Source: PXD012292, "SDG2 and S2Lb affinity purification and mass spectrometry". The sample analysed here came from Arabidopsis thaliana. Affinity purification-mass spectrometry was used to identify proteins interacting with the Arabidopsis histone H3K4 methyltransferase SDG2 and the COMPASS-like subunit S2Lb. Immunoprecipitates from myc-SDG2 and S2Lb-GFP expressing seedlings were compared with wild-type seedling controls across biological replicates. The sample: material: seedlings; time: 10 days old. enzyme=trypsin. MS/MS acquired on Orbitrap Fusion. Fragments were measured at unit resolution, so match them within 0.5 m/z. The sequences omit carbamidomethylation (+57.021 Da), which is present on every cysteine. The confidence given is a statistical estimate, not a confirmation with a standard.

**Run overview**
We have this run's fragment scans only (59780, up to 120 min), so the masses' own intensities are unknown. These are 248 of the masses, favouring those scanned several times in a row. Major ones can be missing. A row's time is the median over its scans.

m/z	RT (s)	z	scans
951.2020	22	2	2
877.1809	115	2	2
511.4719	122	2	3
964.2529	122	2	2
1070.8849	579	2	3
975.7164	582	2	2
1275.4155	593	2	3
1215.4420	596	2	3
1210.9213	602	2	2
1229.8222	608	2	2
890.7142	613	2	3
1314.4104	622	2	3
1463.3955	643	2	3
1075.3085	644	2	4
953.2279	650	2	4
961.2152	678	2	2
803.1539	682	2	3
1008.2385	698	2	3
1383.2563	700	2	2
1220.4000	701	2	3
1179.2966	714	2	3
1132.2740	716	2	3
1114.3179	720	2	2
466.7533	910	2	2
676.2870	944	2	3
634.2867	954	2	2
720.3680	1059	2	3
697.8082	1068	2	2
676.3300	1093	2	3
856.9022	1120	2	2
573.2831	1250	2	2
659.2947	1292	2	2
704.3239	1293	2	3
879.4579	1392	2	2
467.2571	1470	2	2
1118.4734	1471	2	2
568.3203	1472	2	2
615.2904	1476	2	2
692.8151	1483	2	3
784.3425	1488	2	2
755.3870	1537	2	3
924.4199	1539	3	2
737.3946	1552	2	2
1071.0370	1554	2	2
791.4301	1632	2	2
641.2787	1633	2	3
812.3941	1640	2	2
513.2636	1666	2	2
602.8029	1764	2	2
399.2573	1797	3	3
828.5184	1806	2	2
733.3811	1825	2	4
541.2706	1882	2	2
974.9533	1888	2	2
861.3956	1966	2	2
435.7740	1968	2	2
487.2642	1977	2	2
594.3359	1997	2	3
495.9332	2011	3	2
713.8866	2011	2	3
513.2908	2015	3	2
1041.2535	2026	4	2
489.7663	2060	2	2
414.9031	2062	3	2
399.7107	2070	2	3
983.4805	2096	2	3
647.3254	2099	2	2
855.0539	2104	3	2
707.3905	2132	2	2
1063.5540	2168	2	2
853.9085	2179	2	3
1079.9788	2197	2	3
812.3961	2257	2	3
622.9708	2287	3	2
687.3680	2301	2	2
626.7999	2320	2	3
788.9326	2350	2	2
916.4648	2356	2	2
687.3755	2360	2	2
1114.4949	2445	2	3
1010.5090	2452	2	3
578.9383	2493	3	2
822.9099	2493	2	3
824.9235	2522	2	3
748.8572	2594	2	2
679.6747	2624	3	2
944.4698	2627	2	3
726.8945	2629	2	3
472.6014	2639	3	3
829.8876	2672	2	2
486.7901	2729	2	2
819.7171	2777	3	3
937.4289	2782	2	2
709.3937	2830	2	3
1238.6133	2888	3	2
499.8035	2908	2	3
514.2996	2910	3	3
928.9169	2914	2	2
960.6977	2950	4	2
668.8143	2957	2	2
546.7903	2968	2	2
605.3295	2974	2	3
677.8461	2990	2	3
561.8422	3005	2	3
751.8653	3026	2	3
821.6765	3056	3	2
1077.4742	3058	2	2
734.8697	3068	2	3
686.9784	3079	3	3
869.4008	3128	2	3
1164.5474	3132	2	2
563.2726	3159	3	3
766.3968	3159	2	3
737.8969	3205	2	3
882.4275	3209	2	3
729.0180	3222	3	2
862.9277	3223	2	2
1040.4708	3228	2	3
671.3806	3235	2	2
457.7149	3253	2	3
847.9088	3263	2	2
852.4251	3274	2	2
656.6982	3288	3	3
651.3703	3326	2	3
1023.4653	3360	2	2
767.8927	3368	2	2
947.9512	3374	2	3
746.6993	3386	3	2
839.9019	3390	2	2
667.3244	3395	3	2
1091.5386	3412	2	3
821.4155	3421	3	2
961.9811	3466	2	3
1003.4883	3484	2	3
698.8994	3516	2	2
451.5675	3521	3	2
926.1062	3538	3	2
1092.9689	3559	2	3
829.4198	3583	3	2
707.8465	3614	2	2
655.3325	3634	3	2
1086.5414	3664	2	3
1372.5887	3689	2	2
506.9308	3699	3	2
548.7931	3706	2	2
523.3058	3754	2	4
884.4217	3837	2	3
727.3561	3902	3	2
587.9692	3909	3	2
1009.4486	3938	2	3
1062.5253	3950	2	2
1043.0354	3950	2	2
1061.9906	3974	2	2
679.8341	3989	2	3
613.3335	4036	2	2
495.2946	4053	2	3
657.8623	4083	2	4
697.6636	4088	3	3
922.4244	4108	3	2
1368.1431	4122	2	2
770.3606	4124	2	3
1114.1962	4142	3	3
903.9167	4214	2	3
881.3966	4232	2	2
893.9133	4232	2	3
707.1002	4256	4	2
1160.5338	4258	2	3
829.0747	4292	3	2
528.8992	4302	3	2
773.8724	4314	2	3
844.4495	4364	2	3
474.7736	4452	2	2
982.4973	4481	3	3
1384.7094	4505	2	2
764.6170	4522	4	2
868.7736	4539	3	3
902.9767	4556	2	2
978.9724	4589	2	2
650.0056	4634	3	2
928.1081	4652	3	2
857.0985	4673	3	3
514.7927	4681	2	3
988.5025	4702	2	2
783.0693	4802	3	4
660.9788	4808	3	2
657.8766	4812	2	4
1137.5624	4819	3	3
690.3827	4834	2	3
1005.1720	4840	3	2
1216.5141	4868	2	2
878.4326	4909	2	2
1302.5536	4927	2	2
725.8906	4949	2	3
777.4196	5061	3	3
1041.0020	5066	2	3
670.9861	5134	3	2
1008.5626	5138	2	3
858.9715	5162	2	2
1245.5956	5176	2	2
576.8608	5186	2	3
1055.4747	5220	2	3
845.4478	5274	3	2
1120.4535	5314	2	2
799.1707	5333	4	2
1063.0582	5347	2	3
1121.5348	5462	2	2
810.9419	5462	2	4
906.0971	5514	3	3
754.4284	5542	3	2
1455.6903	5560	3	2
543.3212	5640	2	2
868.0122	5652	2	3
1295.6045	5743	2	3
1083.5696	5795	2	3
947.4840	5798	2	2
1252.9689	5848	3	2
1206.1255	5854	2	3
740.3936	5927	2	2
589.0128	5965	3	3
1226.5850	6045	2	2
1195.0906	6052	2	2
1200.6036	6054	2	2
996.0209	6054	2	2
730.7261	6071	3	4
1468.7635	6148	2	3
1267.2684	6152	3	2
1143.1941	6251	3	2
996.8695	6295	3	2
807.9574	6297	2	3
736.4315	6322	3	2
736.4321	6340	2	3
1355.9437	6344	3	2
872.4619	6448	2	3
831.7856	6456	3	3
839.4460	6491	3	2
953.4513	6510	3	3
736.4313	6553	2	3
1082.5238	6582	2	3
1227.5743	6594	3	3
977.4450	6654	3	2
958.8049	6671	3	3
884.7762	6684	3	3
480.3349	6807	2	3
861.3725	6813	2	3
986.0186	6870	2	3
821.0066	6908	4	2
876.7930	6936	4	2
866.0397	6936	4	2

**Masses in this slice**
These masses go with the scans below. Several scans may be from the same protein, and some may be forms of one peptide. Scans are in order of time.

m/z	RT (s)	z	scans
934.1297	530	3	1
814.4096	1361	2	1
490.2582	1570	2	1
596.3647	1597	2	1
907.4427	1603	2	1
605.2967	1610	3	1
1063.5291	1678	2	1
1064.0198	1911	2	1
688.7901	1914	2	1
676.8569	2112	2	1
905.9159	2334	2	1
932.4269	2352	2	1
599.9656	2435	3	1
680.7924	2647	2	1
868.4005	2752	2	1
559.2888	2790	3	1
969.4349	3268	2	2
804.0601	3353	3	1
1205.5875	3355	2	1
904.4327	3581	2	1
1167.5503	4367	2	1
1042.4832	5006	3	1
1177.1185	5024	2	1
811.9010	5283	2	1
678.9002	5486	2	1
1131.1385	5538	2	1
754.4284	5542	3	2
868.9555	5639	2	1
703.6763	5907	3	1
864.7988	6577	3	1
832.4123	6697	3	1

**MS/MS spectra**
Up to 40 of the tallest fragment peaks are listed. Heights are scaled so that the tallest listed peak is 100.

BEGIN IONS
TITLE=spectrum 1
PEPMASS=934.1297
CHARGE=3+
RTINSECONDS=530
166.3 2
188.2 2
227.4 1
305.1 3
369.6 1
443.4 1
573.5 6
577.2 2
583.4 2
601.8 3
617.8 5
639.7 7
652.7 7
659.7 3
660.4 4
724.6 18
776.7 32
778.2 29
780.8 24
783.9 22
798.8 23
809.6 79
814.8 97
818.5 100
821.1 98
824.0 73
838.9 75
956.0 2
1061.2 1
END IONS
Peak assignments: none made
Best hit: unidentified

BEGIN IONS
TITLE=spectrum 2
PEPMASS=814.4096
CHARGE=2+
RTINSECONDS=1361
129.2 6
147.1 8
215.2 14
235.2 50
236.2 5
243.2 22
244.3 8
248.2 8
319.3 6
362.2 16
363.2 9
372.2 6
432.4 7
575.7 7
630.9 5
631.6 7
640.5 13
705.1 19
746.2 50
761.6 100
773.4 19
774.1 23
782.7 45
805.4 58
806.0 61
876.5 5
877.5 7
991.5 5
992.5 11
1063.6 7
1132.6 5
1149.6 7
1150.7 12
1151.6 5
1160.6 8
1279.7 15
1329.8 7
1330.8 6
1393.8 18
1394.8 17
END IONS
Peak assignments: 147.1 = y1; 248.2 = y2; 319.3 = y3; 432.4 = y4; 1393.8 = y13; 746.2 = y14++; 235.2 = b2; 705.1 = b7; 129.2 = y1-H2O; 1063.6 = b10-H2O; 805.4 = precursor-H2O++; 1394.8 = y13 13C
Best hit: HPGAIQTTM[Oxidation]QDLATK
Estimated probability: 99%
Source protein: Protein SUPPRESSOR OF K(+) TRANSPORT GROWTH DEFECT 1 (SKD1, Q9ZNT0)

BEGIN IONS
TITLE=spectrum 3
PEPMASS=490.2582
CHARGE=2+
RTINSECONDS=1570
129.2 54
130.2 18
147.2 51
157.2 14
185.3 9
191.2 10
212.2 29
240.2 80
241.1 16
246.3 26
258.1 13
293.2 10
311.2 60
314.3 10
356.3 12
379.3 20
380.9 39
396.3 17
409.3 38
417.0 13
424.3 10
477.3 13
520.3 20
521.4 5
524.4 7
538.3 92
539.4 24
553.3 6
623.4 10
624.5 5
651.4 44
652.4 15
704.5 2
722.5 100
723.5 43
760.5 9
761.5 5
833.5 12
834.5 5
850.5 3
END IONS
Peak assignments: 147.2 = y1; 246.3 = y2; 409.3 = y3; 538.3 = y4; 651.4 = y5; 722.5 = y6; 850.5 = y7; 258.1 = b2; 833.5 = b7; 129.2 = y1-H2O; 520.3 = y4-H2O; 704.5 = y6-H2O; 417.0 = y7-H2O++; 240.2 = b2-H2O; 311.2 = b3-H2O; 424.3 = b4-H2O; 553.3 = b5-H2O; 539.4 = y4 13C; 652.4 = y5 13C; 723.5 = y6 13C; 834.5 = b7 13C
Best hit: EQAIEYVK
Estimated probability: 99%
Source protein: Protein SUPPRESSOR OF K(+) TRANSPORT GROWTH DEFECT 1 (SKD1, Q9ZNT0)

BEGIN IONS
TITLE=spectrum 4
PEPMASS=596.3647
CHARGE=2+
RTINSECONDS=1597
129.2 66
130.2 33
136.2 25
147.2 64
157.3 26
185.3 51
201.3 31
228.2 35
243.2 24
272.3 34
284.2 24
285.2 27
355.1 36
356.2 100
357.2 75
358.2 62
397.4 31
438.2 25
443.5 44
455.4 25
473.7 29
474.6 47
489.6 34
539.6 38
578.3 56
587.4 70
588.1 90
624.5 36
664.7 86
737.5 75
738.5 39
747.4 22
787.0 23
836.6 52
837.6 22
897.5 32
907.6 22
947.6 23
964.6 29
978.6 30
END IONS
Peak assignments: 147.2 = y1; 397.4 = y3; 624.5 = y5; 737.5 = y6; 836.6 = y7; 964.6 = y8; 228.2 = b2; 356.2 = b3; 455.4 = b4; 129.2 = y1-H2O; 243.2 = y2-NH3; 947.6 = y8-NH3; 438.2 = b4-NH3; 587.4 = precursor-H2O++; 738.5 = y6 13C; 837.6 = y7 13C
Best hit: LNQVLVQHIK
Estimated probability: 98%
Source protein: Dynamin-related protein 3B (DRP3B, Q8LFT2)

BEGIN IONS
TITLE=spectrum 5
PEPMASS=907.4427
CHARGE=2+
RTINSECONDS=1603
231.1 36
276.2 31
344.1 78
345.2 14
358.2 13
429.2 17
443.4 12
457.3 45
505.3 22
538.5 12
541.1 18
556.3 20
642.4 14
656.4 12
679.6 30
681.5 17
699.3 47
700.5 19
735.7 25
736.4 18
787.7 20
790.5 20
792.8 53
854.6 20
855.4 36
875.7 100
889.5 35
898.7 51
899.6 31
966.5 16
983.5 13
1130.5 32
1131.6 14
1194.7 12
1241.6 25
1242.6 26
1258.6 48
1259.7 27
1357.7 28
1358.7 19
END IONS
Peak assignments: 276.2 = y2; 505.3 = y4; 642.4 = y5; 699.3 = y6; 855.4 = y8; 983.5 = y9; 1130.5 = y10; 1258.6 = y11; 1357.7 = y12; 679.6 = y12++; 792.8 = y14++; 231.1 = b2; 344.1 = b3; 457.3 = b4; 556.3 = b5; 966.5 = y9-NH3; 1241.6 = y11-NH3; 538.5 = b5-H2O; 429.2 = a4; 656.4 = a6; 898.7 = precursor-H2O++; 1131.6 = y10 13C; 1259.7 = y11 13C; 1358.7 = y12 13C
Best hit: TELLVQM[Oxidation]QGVGHNDEK
Estimated probability: 99%
Source protein: Protein SUPPRESSOR OF K(+) TRANSPORT GROWTH DEFECT 1 (SKD1, Q9ZNT0)

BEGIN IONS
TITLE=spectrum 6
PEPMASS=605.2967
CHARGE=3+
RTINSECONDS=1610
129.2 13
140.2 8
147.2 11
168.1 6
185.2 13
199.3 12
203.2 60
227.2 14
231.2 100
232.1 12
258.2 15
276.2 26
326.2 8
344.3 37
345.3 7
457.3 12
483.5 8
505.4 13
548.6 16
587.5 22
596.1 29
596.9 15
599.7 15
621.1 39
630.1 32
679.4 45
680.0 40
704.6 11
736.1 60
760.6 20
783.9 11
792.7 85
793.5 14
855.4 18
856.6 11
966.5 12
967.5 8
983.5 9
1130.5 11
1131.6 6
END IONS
Same neutral mass as scan 5, at another charge and at about the same time. The peaks in common include that scan's b4, y2, y4, y8, y9, y10, y12++ and y14++.
Peak assignments: 147.2 = y1; 276.2 = y2; 505.4 = y4; 855.4 = y8; 983.5 = y9; 1130.5 = y10; 630.1 = y11++; 679.4 = y12++; 736.1 = y13++; 792.7 = y14++; 231.2 = b2; 344.3 = b3; 457.3 = b4; 129.2 = y1-H2O; 258.2 = y2-H2O; 966.5 = y9-NH3; 483.5 = y9-H2O++; 326.2 = b3-H2O; 203.2 = a2; 599.7 = precursor-H2O+++; 856.6 = y8 13C; 967.5 = y9-NH3 13C; 1131.6 = y10 13C
Best hit: TELLVQM[Oxidation]QGVGHNDEK
Estimated probability: 99%
Source protein: Protein SUPPRESSOR OF K(+) TRANSPORT GROWTH DEFECT 1 (SKD1, Q9ZNT0)

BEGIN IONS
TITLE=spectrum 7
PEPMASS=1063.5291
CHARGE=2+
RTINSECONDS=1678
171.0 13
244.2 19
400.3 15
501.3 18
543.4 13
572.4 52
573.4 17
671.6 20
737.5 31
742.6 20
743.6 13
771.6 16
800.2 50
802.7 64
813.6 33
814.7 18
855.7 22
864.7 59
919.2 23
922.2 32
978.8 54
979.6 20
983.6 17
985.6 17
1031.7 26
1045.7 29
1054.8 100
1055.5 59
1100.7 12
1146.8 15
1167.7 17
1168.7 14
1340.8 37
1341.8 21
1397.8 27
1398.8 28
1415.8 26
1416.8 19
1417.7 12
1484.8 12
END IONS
Peak assignments: 244.2 = y2; 400.3 = y3; 501.3 = y4; 572.4 = y5; 671.6 = y6; 742.6 = y7; 813.6 = y8; 985.6 = y10; 1340.8 = y14; 1397.8 = y15; 1484.8 = y16; 771.6 = y17++; 800.2 = y18++; 864.7 = y19++; 922.2 = y20++; 978.8 = y21++; 171.0 = b2; 855.7 = y19-H2O++ or a10; 1054.8 = precursor-H2O++; 573.4 = y5 13C; 814.7 = y8 13C; 1341.8 = y14 13C; 1398.8 = y15 13C
Best hit: AVLDEGGSGPGSNGDAAVATRPK
Estimated probability: 99%
Source protein: Protein SUPPRESSOR OF K(+) TRANSPORT GROWTH DEFECT 1 (SKD1, Q9ZNT0)

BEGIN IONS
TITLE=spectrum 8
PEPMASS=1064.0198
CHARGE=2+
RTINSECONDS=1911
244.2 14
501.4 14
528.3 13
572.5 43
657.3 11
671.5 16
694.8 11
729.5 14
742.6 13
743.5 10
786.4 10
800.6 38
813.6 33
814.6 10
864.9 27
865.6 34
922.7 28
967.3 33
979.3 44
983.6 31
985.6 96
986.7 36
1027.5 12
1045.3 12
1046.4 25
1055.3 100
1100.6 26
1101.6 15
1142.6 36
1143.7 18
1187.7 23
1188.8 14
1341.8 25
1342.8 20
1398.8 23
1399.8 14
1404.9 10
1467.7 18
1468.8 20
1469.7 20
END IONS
Against scan 7, the neutral mass is about 0.98 Da heavier. Recurring here: scan 7's y4, y5, y6, y7, y8, y10, y18++ and y19++.
Peak assignments: 244.2 = y2; 501.4 = y4; 572.5 = y5; 671.5 = y6; 742.6 = y7; 813.6 = y8; 985.6 = y10; 1100.6 = y11; 1187.7 = y12; 1341.8 = y14; 1398.8 = y15; 800.6 = y18++; 864.9 = y19++; 922.7 = y20++; 979.3 = y21++; 528.3 = b5; 729.5 = b8; 786.4 = b9; 1027.5 = b12; 1142.6 = b13; 1468.8 = y16-NH3; 1055.3 = precursor-H2O++; 814.6 = y8 13C; 986.7 = y10 13C; 1101.6 = y11 13C; 1143.7 = b13 13C; 1188.8 = y12 13C; 1342.8 = y14 13C; 1399.8 = y15 13C; 1469.7 = y16-NH3 13C
Best hit: AVLDEGGSGPGSN[Deamidated]GDAAVATRPK
Estimated probability: 95%
Source protein: Protein SUPPRESSOR OF K(+) TRANSPORT GROWTH DEFECT 1 (SKD1, Q9ZNT0)

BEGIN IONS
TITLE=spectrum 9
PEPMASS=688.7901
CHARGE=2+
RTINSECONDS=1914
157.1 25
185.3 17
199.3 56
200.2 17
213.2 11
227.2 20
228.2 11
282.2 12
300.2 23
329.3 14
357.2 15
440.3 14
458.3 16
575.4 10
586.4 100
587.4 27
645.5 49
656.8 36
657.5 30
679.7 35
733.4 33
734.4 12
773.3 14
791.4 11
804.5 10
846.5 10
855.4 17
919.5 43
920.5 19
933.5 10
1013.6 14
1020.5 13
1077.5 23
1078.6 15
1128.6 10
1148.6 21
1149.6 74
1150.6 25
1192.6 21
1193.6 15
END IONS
Peak assignments: 329.3 = y3; 586.4 = y5; 733.4 = y6; 919.5 = y7; 1020.5 = y8; 1077.5 = y9; 1192.6 = y10; 645.5 = y11++; 185.3 = b2; 300.2 = b3; 357.2 = b4; 458.3 = b5; 791.4 = b7; 282.2 = b3-H2O; 440.3 = b5-H2O; 773.3 = b7-H2O; 157.1 = a2 or y1-H2O; 679.7 = precursor-H2O++; 587.4 = y5 13C; 734.4 = y6 13C; 920.5 = y7 13C; 1078.6 = y9 13C; 1193.6 = y10 13C
Best hit: SPDGTWM[Oxidation]PCGPR
Estimated probability: 99%
Source protein: Protein SUPPRESSOR OF K(+) TRANSPORT GROWTH DEFECT 1 (SKD1, Q9ZNT0)

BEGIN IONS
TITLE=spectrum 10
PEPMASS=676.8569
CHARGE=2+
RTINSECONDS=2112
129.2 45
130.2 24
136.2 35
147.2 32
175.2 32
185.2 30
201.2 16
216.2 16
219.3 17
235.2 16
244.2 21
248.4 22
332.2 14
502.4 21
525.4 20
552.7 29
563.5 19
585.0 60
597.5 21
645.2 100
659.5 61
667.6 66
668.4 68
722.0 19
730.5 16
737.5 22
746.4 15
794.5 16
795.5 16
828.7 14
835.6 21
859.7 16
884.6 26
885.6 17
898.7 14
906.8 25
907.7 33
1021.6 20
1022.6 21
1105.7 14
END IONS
Peak assignments: 147.2 = y1; 248.4 = y2; 525.4 = y4; 737.5 = y6; 884.6 = y7; 1021.6 = y8; 585.0 = y9++; 185.2 = b2; 332.2 = b3; 1105.7 = b9; 129.2 = y1-H2O; 502.4 = y8-H2O++; 667.6 = precursor-H2O++; 136.2 = Imm-Y; 885.6 = y7 13C
Best hit: AIM[Oxidation]HFLVNYTK
Estimated probability: 99%
Source protein: Dynamin-related protein 3B (DRP3B, Q8LFT2)

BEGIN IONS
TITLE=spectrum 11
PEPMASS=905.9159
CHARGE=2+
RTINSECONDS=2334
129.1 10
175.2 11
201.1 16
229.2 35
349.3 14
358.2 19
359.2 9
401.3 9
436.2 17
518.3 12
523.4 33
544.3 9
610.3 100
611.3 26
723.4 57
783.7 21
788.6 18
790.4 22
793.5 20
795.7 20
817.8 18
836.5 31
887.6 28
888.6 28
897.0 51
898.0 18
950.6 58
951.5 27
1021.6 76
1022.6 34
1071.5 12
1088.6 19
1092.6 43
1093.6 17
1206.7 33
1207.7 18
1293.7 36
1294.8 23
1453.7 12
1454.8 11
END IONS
Peak assignments: 175.2 = y1; 349.3 = y3; 436.2 = y4; 523.4 = y5; 610.3 = y6; 723.4 = y7; 836.5 = y8; 950.6 = y9; 1021.6 = y10; 1092.6 = y11; 1206.7 = y12; 1293.7 = y13; 1453.7 = y14; 229.2 = b2; 358.2 = b3; 518.3 = b4; 790.4 = b7; 1088.6 = b10; 1071.5 = b10-NH3; 201.1 = a2; 897.0 = precursor-H2O++; 611.3 = y6 13C; 951.5 = y9 13C; 1022.6 = y10 13C; 1093.6 = y11 13C; 1207.7 = y12 13C; 1294.8 = y13 13C; 1454.8 = y14 13C
Best hit: VEECSNAANLLSSSSSR
Estimated probability: 99%
Source protein: E3 ubiquitin-protein ligase PRT1 (PRT1, Q8LBL5)

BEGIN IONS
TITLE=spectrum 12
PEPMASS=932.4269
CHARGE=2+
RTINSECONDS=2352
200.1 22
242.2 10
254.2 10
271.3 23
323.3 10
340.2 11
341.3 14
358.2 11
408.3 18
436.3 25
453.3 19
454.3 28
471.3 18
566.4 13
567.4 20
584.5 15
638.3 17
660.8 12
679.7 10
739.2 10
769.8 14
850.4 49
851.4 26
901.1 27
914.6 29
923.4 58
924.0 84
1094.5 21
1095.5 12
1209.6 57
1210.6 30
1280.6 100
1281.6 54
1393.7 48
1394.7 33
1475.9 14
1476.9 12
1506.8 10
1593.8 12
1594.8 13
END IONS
Peak assignments: 408.3 = y4; 638.3 = y6; 850.4 = y8; 1094.5 = y10; 1209.6 = y11; 1280.6 = y12; 1393.7 = y13; 1506.8 = y14; 1593.8 = y15; 200.1 = b2; 271.3 = b3; 358.2 = b4; 471.3 = b5; 584.5 = b6; 254.2 = b3-NH3; 340.2 = b4-H2O; 341.3 = b4-NH3; 453.3 = b5-H2O; 454.3 = b5-NH3; 566.4 = b6-H2O; 567.4 = b6-NH3; 923.4 = precursor-H2O++; 851.4 = y8 13C; 1095.5 = y10 13C; 1210.6 = y11 13C; 1281.6 = y12 13C; 1394.7 = y13 13C; 1594.8 = y15 13C
Best hit: QAASLLADEDPDETSSSK
Estimated probability: 99%
Source protein: Dynamin-2A (DRP2A, Q9SE83)

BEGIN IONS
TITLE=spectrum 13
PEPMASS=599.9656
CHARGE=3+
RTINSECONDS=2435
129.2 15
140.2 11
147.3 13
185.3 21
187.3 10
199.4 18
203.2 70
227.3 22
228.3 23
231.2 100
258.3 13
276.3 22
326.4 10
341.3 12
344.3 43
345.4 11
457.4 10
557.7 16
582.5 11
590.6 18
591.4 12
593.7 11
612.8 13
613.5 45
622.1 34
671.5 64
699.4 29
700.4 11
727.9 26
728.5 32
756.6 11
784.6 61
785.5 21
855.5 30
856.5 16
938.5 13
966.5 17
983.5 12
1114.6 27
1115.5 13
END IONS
Relative to scan 6, the neutral mass is about 15.99 Da lighter. The peaks in common include that scan's b2, b3, b4, y1, y2, y8 and y9. Moved by the same mass, divided by the ion's charge: scan 6's y10 to 1114.6, y11++ to 622.1, y12++ to 671.5, y13++ to 727.9, y14++ to 784.6.
Peak assignments: 147.3 = y1; 276.3 = y2; 699.4 = y6; 855.5 = y8; 983.5 = y9; 1114.6 = y10; 557.7 = y10++; 622.1 = y11++; 671.5 = y12++; 727.9 = y13++; 784.6 = y14++; 231.2 = b2; 344.3 = b3; 457.4 = b4; 129.2 = y1-H2O; 258.3 = y2-H2O; 966.5 = y9-NH3; 203.2 = a2; 700.4 = y6 13C; 856.5 = y8 13C; 1115.5 = y10 13C
Best hit: TELLVQMQGVGHNDEK
Estimated probability: 99%
Source protein: Protein SUPPRESSOR OF K(+) TRANSPORT GROWTH DEFECT 1 (SKD1, Q9ZNT0)

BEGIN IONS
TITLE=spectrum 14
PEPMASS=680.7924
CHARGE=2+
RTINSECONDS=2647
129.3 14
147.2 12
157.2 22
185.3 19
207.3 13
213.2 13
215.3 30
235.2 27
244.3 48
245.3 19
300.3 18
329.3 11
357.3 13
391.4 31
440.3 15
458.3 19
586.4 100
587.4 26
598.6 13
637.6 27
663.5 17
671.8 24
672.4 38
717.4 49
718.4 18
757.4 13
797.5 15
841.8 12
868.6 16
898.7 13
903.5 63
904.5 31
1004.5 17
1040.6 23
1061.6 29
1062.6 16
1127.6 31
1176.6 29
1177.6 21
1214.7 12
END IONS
Relative to scan 9, the neutral mass is about 16.00 Da lighter. Recurring here: scan 9's b2, b3, b4, b5, y3 and y5. Moved by the same mass: that scan's y6 to 717.4, y7 to 903.5, y8 to 1004.5, y9 to 1061.6, y10 to 1176.6.
Peak assignments: 329.3 = y3; 586.4 = y5; 717.4 = y6; 903.5 = y7; 1004.5 = y8; 1061.6 = y9; 1176.6 = y10; 637.6 = y11++; 185.3 = b2; 300.3 = b3; 357.3 = b4; 458.3 = b5; 440.3 = b5-H2O; 757.4 = b7-H2O; 157.2 = a2 or y1-H2O; 671.8 = precursor-H2O++; 587.4 = y5 13C; 718.4 = y6 13C; 904.5 = y7 13C; 1062.6 = y9 13C; 1177.6 = y10 13C
Best hit: SPDGTWMPCGPR
Estimated probability: 99%
Source protein: Protein SUPPRESSOR OF K(+) TRANSPORT GROWTH DEFECT 1 (SKD1, Q9ZNT0)

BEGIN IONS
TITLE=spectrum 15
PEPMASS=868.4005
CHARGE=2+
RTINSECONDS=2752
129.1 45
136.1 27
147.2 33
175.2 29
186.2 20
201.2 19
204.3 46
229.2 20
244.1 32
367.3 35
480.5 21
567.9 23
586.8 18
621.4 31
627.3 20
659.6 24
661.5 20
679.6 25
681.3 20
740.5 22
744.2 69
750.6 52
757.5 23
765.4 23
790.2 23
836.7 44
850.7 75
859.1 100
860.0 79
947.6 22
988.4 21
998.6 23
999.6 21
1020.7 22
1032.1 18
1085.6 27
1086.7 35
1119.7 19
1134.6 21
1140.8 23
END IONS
Peak assignments: 204.3 = y2; 367.3 = y3; 480.5 = y4; 627.3 = y5; 998.6 = y8; 1085.6 = y9; 681.3 = y11++; 175.2 = b2; 129.1 = y1-H2O; 186.2 = y2-H2O; 147.2 = y1 or a2; 859.1 = precursor-H2O++; 136.1 = Imm-Y
Best hit: SSGSGFQSNQEFLYGK
Estimated probability: 99%
Source protein: Probable xyloglucan endotransglucosylase/hydrolase protein 17 (XTH17, O80803) (or a close relative)

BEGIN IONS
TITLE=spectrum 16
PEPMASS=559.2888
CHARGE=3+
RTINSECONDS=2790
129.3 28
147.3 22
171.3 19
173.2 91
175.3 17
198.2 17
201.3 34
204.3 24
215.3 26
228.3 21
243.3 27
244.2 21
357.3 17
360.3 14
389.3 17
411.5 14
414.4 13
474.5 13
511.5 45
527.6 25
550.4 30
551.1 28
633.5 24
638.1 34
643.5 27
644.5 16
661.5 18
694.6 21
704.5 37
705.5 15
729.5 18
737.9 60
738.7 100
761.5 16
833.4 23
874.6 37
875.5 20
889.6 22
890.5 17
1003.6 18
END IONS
Peak assignments: 147.3 = y1; 729.5 = y6; 638.1 = y11++; 738.7 = y13++; 201.3 = b2; 833.4 = b8; 173.2 = a2; 474.5 = b9++ or a5
Best hit: EASLTAM[Oxidation]LNHLANFK
Estimated probability: 25%
Other possibilities: NLIGIFAGSSGNQGGGAR - 20%
The evidence is split between these peptides.
Source protein: Apoptosis inhibitory protein (At1g23935, F4I7P0), if the peptide is right

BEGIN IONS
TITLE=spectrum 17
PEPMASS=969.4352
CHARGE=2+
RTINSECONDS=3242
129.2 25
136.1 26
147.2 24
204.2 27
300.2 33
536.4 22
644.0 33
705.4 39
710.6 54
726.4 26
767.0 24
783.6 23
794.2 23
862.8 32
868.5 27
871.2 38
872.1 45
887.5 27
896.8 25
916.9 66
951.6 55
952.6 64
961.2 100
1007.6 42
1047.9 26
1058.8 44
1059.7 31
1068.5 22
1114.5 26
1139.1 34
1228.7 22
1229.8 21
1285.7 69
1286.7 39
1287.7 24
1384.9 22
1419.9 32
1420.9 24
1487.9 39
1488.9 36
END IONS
Peak assignments: 726.4 = y5; 1114.5 = y9; 1228.7 = y10; 1285.7 = y11; 1384.9 = y12; 710.6 = b7; 536.4 = b5-H2O; 1229.8 = y10 13C; 1286.7 = y11 13C
Best hit: M[Oxidation]ASTFVGNSTSIQEM[Oxidation]FR
Estimated probability: 40%
Source protein: Tubulin beta-1 chain (TUBB1, P12411), if the peptide is right

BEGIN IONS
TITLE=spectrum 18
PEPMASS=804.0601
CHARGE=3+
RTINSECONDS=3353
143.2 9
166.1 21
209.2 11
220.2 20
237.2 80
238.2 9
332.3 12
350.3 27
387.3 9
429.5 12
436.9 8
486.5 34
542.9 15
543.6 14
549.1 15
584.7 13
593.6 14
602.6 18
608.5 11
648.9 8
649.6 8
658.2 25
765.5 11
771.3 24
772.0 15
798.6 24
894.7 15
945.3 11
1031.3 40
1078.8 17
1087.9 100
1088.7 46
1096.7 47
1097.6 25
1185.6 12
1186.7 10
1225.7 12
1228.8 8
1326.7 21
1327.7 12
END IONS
Peak assignments: 608.5 = y5; 1096.7 = y9; 549.1 = y9++; 1225.7 = y10; 1326.7 = y11; 894.7 = y15++; 945.3 = y16++; 1031.3 = y18++; 1087.9 = y19++; 771.3 = y20+++; 237.2 = b2; 350.3 = b3; 429.5 = b8++; 486.5 = b9++; 542.9 = b10++; 1185.6 = b11; 593.6 = b11++; 658.2 = b12++; 1078.8 = y19-H2O++; 648.9 = b12-H2O++; 209.2 = a2; 332.3 = y3 or b3-H2O; 1097.6 = y9 13C; 1186.7 = b11 13C; 1327.7 = y11 13C
Best hit: VHLGDTPHNLTEPDFEYLGQK
Estimated probability: 99%
Source protein: Protein SUPPRESSOR OF K(+) TRANSPORT GROWTH DEFECT 1 (SKD1, Q9ZNT0)

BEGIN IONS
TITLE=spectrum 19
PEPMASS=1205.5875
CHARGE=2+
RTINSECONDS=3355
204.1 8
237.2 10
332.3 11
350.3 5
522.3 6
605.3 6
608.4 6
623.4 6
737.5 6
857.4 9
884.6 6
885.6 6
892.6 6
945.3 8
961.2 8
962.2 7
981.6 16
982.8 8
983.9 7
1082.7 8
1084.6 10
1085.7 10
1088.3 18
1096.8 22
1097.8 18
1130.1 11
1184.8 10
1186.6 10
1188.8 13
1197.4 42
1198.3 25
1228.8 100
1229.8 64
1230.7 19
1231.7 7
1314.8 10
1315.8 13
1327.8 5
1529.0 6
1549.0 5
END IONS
Same neutral mass as scan 18, at another charge and at about the same time. Recurring here: scan 18's b2, b3, y5, y9 and y16++.
Peak assignments: 608.4 = y5; 737.5 = y6; 884.6 = y7; 1096.8 = y9; 945.3 = y16++; 237.2 = b2; 350.3 = b3; 522.3 = b5; 623.4 = b6; 857.4 = b8; 1084.6 = b10; 1314.8 = b12; 981.6 = y8-H2O; 605.3 = b6-H2O; 332.3 = y3 or b3-H2O; 982.8 = y8-H2O 13C; 1097.8 = y9 13C
Best hit: VHLGDTPHNLTEPDFEYLGQK
Estimated probability: 99%
Source protein: Protein SUPPRESSOR OF K(+) TRANSPORT GROWTH DEFECT 1 (SKD1, Q9ZNT0)

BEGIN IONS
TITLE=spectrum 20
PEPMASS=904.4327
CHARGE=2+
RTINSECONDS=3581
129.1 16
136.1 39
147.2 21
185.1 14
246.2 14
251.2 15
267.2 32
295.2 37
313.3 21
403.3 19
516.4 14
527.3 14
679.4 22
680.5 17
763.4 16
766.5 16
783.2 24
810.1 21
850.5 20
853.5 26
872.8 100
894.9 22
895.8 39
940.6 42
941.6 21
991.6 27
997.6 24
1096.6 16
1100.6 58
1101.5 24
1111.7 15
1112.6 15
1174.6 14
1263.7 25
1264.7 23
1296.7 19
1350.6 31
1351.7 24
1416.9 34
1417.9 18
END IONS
Against scan 3, the neutral mass is about 828.35 Da heavier. Recurring here: that scan's y1, y2 and y7.
Peak assignments: 147.2 = y1; 246.2 = y2; 850.5 = y7; 810.1 = y13++; 129.1 = y1-H2O; 895.8 = precursor-H2O++; 136.1 = Imm-Y
Best hit: [Acetyl]-M[Oxidation]YSNFKEQAIEYVK
Estimated probability: 90%
Source protein: Protein SUPPRESSOR OF K(+) TRANSPORT GROWTH DEFECT 1 (SKD1, Q9ZNT0)

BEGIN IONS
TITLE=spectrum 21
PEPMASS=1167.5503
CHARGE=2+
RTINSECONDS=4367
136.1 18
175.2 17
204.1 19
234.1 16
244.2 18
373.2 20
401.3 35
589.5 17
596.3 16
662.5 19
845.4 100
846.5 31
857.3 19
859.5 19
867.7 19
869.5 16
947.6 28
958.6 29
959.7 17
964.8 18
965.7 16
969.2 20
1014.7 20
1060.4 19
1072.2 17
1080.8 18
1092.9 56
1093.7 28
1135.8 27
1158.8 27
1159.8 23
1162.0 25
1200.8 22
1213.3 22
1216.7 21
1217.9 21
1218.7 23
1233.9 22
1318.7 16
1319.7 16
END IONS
Peak assignments: 845.4 = y7; 958.6 = y8; 1216.7 = y10; 373.2 = b4; 244.2 = a3; 1158.8 = precursor-H2O++; 846.5 = y7 13C; 959.7 = y8 13C
Best hit: GTITLEECTIEEIPEDEVEK
Estimated probability: 60%
Source protein: Dynamin-2A (DRP2A, Q9SE83), if the peptide is right

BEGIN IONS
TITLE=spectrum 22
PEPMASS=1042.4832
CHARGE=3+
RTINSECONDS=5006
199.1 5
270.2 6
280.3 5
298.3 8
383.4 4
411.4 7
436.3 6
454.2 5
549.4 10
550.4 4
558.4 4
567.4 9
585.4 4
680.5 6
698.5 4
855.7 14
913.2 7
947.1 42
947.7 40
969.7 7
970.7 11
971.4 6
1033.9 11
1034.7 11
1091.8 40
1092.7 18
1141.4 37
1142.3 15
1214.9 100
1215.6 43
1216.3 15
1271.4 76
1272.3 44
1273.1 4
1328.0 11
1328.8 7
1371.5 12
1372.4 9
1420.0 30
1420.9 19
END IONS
Peak assignments: 549.4 = y5; 855.7 = y16++; 913.2 = y17++; 969.7 = y18++; 1033.9 = y19++; 1091.8 = y20++; 1141.4 = y21++; 1214.9 = y22++; 1271.4 = y23++; 1328.0 = y24++; 1371.5 = y25++; 1420.0 = y26++; 947.1 = y26+++; 970.7 = y27+++; 585.4 = b6; 698.5 = b7; 199.1 = b2-H2O; 270.2 = b3-H2O; 454.2 = b5-H2O; 567.4 = b6-H2O; 680.5 = b7-H2O; 1215.6 = b23-H2O++; 550.4 = y5 13C
Best hit: ESAPSIIFVDEIDSLCGTRGEGNESEASR
Estimated probability: 90%
Source protein: Protein SUPPRESSOR OF K(+) TRANSPORT GROWTH DEFECT 1 (SKD1, Q9ZNT0)

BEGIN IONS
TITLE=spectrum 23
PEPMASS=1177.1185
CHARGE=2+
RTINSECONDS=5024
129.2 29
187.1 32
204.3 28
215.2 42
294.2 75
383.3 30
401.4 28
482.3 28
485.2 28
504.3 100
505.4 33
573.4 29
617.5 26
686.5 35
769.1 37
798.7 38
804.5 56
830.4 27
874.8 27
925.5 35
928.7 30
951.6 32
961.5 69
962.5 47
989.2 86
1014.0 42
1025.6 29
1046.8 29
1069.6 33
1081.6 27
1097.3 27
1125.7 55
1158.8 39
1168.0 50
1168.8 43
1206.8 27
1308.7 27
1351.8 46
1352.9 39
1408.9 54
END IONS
Peak assignments: 294.2 = y2; 504.3 = y4; 617.5 = y5; 1125.7 = y10; 1351.8 = y12; 1408.9 = y13; 215.2 = b2; 401.4 = b4; 686.5 = b7; 925.5 = b19++; 129.2 = y1-H2O; 383.3 = b4-H2O; 482.3 = b5-H2O; 1081.6 = b12-H2O; 1308.7 = b14-NH3; 187.1 = a2; 1168.0 = precursor-H2O++; 505.4 = y4 13C; 1352.9 = y12 13C
Best hit: TIVSVGETSAGPEPAKPDLPIFQ
Estimated probability: 90%
Source protein: Probable pyridoxal 5'-phosphate synthase subunit PDX2 (PDX2, Q8LAD0)

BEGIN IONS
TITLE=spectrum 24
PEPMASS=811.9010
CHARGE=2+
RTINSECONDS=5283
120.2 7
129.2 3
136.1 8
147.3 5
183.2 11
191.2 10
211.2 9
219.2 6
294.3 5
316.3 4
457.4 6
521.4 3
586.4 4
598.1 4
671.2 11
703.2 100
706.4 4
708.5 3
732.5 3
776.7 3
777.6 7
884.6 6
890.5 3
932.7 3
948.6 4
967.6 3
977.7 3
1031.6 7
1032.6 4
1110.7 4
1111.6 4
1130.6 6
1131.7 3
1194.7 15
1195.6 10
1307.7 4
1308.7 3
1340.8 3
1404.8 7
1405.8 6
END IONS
Peak assignments: 147.3 = y1; 294.3 = y2; 457.4 = y3; 586.4 = y4; 884.6 = y7; 1031.6 = y8; 1194.7 = y9; 598.1 = y9++; 1307.7 = y10; 1404.8 = y11; 703.2 = y11++; 776.7 = y12++; 219.2 = b2; 316.3 = b3; 129.2 = y1-H2O; 191.2 = a2; 120.2 = Imm-F; 136.1 = Imm-Y; 1032.6 = y8 13C; 1195.6 = y9 13C; 1308.7 = y10 13C; 1405.8 = y11 13C
Best hit: AFPLYM[Oxidation]NALEYFK
Estimated probability: 99%
Source protein: Protein SUPPRESSOR OF K(+) TRANSPORT GROWTH DEFECT 1 (SKD1, Q9ZNT0)

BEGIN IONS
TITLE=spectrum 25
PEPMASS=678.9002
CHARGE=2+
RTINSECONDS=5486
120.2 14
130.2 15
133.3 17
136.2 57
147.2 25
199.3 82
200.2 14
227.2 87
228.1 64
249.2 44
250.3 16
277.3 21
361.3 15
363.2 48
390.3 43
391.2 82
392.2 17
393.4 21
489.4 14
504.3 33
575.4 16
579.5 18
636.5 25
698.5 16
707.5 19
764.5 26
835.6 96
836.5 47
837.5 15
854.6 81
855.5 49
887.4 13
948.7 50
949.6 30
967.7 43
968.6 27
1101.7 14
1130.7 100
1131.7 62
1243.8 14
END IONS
Peak assignments: 147.2 = y1; 393.4 = y3; 579.5 = y5; 707.5 = y6; 854.6 = y7; 967.7 = y8; 1130.7 = y9; 1243.8 = y10; 227.2 = b2; 390.3 = b3; 130.2 = y1-NH3; 199.3 = a2; 120.2 = Imm-F; 136.2 = Imm-Y; 855.5 = y7 13C; 968.6 = y8 13C; 1131.7 = y9 13C
Best hit: ILYIFQSVFVK
Estimated probability: 99%
Source protein: Dynamin-related protein 3B (DRP3B, Q8LFT2)

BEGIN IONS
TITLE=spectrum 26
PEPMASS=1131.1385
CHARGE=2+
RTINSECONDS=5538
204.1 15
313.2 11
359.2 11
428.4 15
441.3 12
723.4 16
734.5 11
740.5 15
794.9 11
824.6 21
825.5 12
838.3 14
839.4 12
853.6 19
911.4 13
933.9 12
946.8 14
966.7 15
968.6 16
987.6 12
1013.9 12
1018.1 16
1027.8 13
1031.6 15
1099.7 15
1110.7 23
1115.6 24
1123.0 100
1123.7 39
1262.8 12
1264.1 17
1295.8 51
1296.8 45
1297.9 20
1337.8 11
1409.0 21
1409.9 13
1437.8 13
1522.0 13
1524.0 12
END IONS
Peak assignments: 204.1 = y2; 824.6 = y7; 1099.7 = y9; 1295.8 = y11; 1409.0 = y12; 1522.0 = y13; 911.4 = y16++; 1031.6 = y18++; 313.2 = b3; 441.3 = b4; 740.5 = b7; 853.6 = b8; 966.7 = b9; 1437.8 = b13; 723.4 = b7-NH3; 1296.8 = y11 13C; 1409.9 = y12 13C
Best hit: QALQEAVILPVKFPQFFTGK
Estimated probability: 90%
Source protein: Protein SUPPRESSOR OF K(+) TRANSPORT GROWTH DEFECT 1 (SKD1, Q9ZNT0)

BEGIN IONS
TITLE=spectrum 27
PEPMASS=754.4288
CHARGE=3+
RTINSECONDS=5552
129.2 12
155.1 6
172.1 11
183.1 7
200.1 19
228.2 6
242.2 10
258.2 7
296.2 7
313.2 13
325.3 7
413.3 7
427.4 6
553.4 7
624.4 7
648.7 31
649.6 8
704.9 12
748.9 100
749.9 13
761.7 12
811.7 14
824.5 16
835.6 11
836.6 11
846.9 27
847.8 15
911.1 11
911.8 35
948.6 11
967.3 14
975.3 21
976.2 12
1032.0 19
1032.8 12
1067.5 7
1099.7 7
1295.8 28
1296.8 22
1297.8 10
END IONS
Same neutral mass as scan 26, in a different charge state and at about the same time. Shared peaks include that scan's b3, y7, y9, y11, y16++ and y18++.
Peak assignments: 824.5 = y7; 1099.7 = y9; 1295.8 = y11; 648.7 = y11++; 704.9 = y12++; 761.7 = y13++; 846.9 = y15++; 911.1 = y16++; 975.3 = y17++; 1032.0 = y18++; 1067.5 = y19++; 200.1 = b2; 313.2 = b3; 129.2 = y1-H2O; 183.1 = b2-NH3; 296.2 = b3-NH3; 553.4 = b5-NH3; 624.4 = b6-NH3; 835.6 = b8-H2O; 948.6 = b9-H2O; 172.1 = a2; 1296.8 = y11 13C
Best hit: QALQEAVILPVKFPQFFTGK
Estimated probability: 99%
Source protein: Protein SUPPRESSOR OF K(+) TRANSPORT GROWTH DEFECT 1 (SKD1, Q9ZNT0)

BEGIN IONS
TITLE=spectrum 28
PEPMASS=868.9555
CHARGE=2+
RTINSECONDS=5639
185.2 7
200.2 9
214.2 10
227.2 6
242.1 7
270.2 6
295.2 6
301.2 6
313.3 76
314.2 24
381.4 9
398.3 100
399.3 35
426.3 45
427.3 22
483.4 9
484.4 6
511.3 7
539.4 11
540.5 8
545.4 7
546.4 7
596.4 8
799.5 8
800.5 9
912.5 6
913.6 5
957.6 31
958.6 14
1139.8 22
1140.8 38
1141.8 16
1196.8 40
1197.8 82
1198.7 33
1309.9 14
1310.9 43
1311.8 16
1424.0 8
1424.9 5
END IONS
Peak assignments: 912.5 = y7; 1310.9 = y11; 1424.0 = y12; 539.4 = y4-NH3; 1424.9 = y12 13C
Best hit: LSLIPLTSERAM[Oxidation]SM[Oxidation]R
Estimated probability: 30%
Source protein: DNA-directed RNA polymerases IV and V subunit 3B (NRPD3B, Q39212), if the peptide is right

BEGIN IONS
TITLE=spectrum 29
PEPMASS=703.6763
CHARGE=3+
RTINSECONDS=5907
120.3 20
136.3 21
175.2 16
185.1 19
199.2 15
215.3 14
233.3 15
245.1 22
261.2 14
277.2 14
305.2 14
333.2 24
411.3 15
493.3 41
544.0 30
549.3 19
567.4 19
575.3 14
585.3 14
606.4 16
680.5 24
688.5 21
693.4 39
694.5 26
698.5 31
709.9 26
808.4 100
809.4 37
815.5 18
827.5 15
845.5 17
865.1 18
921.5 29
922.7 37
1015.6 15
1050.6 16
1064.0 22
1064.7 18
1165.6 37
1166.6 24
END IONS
Peak assignments: 175.2 = y1; 333.2 = y3; 493.3 = y4; 606.4 = y5; 693.4 = y6; 808.4 = y7; 921.5 = y8; 1050.6 = y9; 1165.6 = y10; 585.3 = b6; 698.5 = b7; 845.5 = b8; 199.2 = b2-H2O; 567.4 = b6-H2O; 680.5 = b7-H2O; 827.5 = b8-H2O; 809.4 = y7 13C; 1166.6 = y10 13C
Best hit: ESAPSIIFVDEIDSLCGTR
Estimated probability: 99%
Source protein: Protein SUPPRESSOR OF K(+) TRANSPORT GROWTH DEFECT 1 (SKD1, Q9ZNT0)

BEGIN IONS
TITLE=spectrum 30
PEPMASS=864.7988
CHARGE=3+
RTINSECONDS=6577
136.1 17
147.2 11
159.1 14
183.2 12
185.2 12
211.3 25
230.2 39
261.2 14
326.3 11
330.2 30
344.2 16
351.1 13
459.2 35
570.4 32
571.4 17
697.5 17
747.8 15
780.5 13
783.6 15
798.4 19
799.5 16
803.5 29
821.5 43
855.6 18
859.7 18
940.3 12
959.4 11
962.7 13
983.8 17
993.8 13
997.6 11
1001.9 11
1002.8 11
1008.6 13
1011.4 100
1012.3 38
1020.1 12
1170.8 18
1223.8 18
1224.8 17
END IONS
Peak assignments: 147.2 = y1; 261.2 = y2; 570.4 = y5; 747.8 = y15++; 962.7 = y20++; 344.2 = b3; 459.2 = b4; 230.2 = b4++; 940.3 = b9; 1011.4 = y21++ or b10; 1223.8 = y12 or b25++
Best hit: [Acetyl]-SVDDLPPSSASAVTPLGSSVIPIVNK
Estimated probability: 90%
Source protein: Dynamin-related protein 3B (DRP3B, Q8LFT2)

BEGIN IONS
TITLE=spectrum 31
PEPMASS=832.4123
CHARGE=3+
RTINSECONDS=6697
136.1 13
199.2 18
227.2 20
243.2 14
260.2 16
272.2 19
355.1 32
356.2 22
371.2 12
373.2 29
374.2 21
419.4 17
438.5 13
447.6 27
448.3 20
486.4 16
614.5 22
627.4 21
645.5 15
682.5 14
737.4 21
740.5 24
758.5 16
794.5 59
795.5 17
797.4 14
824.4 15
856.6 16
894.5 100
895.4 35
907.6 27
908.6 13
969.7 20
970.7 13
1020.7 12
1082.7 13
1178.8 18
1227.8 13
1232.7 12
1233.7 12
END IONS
Peak assignments: 797.4 = y6; 894.5 = y7; 260.2 = b2; 373.2 = b3; 486.4 = b4; 856.6 = b7; 969.7 = b8; 1082.7 = b9; 355.1 = b3-H2O; 136.1 = Imm-Y; 895.4 = y7 13C; 970.7 = b8 13C
Best hit: VCLILEQLLEENFPEEYNSR
Estimated probability: 90%
Source protein: E3 ubiquitin-protein ligase PRT1 (PRT1, Q8LBL5)

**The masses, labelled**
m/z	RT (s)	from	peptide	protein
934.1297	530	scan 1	unknown	-
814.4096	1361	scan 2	HPGAIQTTM[Oxidation]QDLATK	SKD1
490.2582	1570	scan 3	EQAIEYVK	SKD1
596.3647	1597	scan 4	LNQVLVQHIK	DRP3B
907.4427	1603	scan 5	TELLVQM[Oxidation]QGVGHNDEK	SKD1
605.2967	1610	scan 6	TELLVQM[Oxidation]QGVGHNDEK	SKD1
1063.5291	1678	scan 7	AVLDEGGSGPGSNGDAAVATRPK	SKD1
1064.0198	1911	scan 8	AVLDEGGSGPGSN[Deamidated]GDAAVATRPK	SKD1
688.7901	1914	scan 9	SPDGTWM[Oxidation]PCGPR	SKD1
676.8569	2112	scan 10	AIM[Oxidation]HFLVNYTK	DRP3B
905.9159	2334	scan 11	VEECSNAANLLSSSSSR	PRT1
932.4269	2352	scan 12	QAASLLADEDPDETSSSK	DRP2A
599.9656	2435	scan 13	TELLVQMQGVGHNDEK	SKD1
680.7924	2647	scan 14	SPDGTWMPCGPR	SKD1
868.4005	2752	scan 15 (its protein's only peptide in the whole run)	SSGSGFQSNQEFLYGK	XTH17 (or a close relative) (rests on one peptide)
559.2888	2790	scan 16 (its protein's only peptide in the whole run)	EASLTAM[Oxidation]LNHLANFK (only a guess)	Apoptosis inhibitory protein (F4I7P0), if the peptide is right (rests on one peptide)
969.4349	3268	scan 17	M[Oxidation]ASTFVGNSTSIQEM[Oxidation]FR (only a guess)	TUBB1, if the peptide is right
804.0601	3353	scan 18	VHLGDTPHNLTEPDFEYLGQK	SKD1
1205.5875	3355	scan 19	VHLGDTPHNLTEPDFEYLGQK	SKD1
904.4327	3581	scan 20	[Acetyl]-M[Oxidation]YSNFKEQAIEYVK	SKD1
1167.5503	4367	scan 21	GTITLEECTIEEIPEDEVEK (uncertain)	DRP2A, if the peptide is right
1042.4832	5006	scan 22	ESAPSIIFVDEIDSLCGTRGEGNESEASR	SKD1
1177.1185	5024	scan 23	TIVSVGETSAGPEPAKPDLPIFQ	PDX2
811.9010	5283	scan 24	AFPLYM[Oxidation]NALEYFK	SKD1
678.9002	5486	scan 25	ILYIFQSVFVK	DRP3B
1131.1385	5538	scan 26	QALQEAVILPVKFPQFFTGK	SKD1
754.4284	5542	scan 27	QALQEAVILPVKFPQFFTGK	SKD1
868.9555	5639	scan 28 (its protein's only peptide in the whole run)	LSLIPLTSERAM[Oxidation]SM[Oxidation]R (only a guess)	NRPD3B, if the peptide is right (rests on one peptide)
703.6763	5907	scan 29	ESAPSIIFVDEIDSLCGTR	SKD1
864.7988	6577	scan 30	[Acetyl]-SVDDLPPSSASAVTPLGSSVIPIVNK	DRP3B
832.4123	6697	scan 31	VCLILEQLLEENFPEEYNSR	PRT1

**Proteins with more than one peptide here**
- Scans 2, 3, 5, 6, 7, 8, 9, 13, 14, 18, 19, 20, 22, 24, 26, 27 and 29: 11 peptides of Protein SUPPRESSOR OF K(+) TRANSPORT GROWTH DEFECT 1 (SKD1, Q9ZNT0). These scans cover residues 1-14, 28-40, 71-93, 142-161, 222-250, 254-269, 310-330 and 363-389 of its 435 residues.
- Scans 4, 10, 25 and 30: 4 peptides of Dynamin-related protein 3B (DRP3B, Q8LFT2). These scans cover residues 2-27, 302-311, 382-392 and 679-689 of its 780 residues.
- Scans 11 and 31: 2 peptides of E3 ubiquitin-protein ligase PRT1 (PRT1, Q8LBL5). These scans cover residues 134-150 and 242-261 of its 410 residues.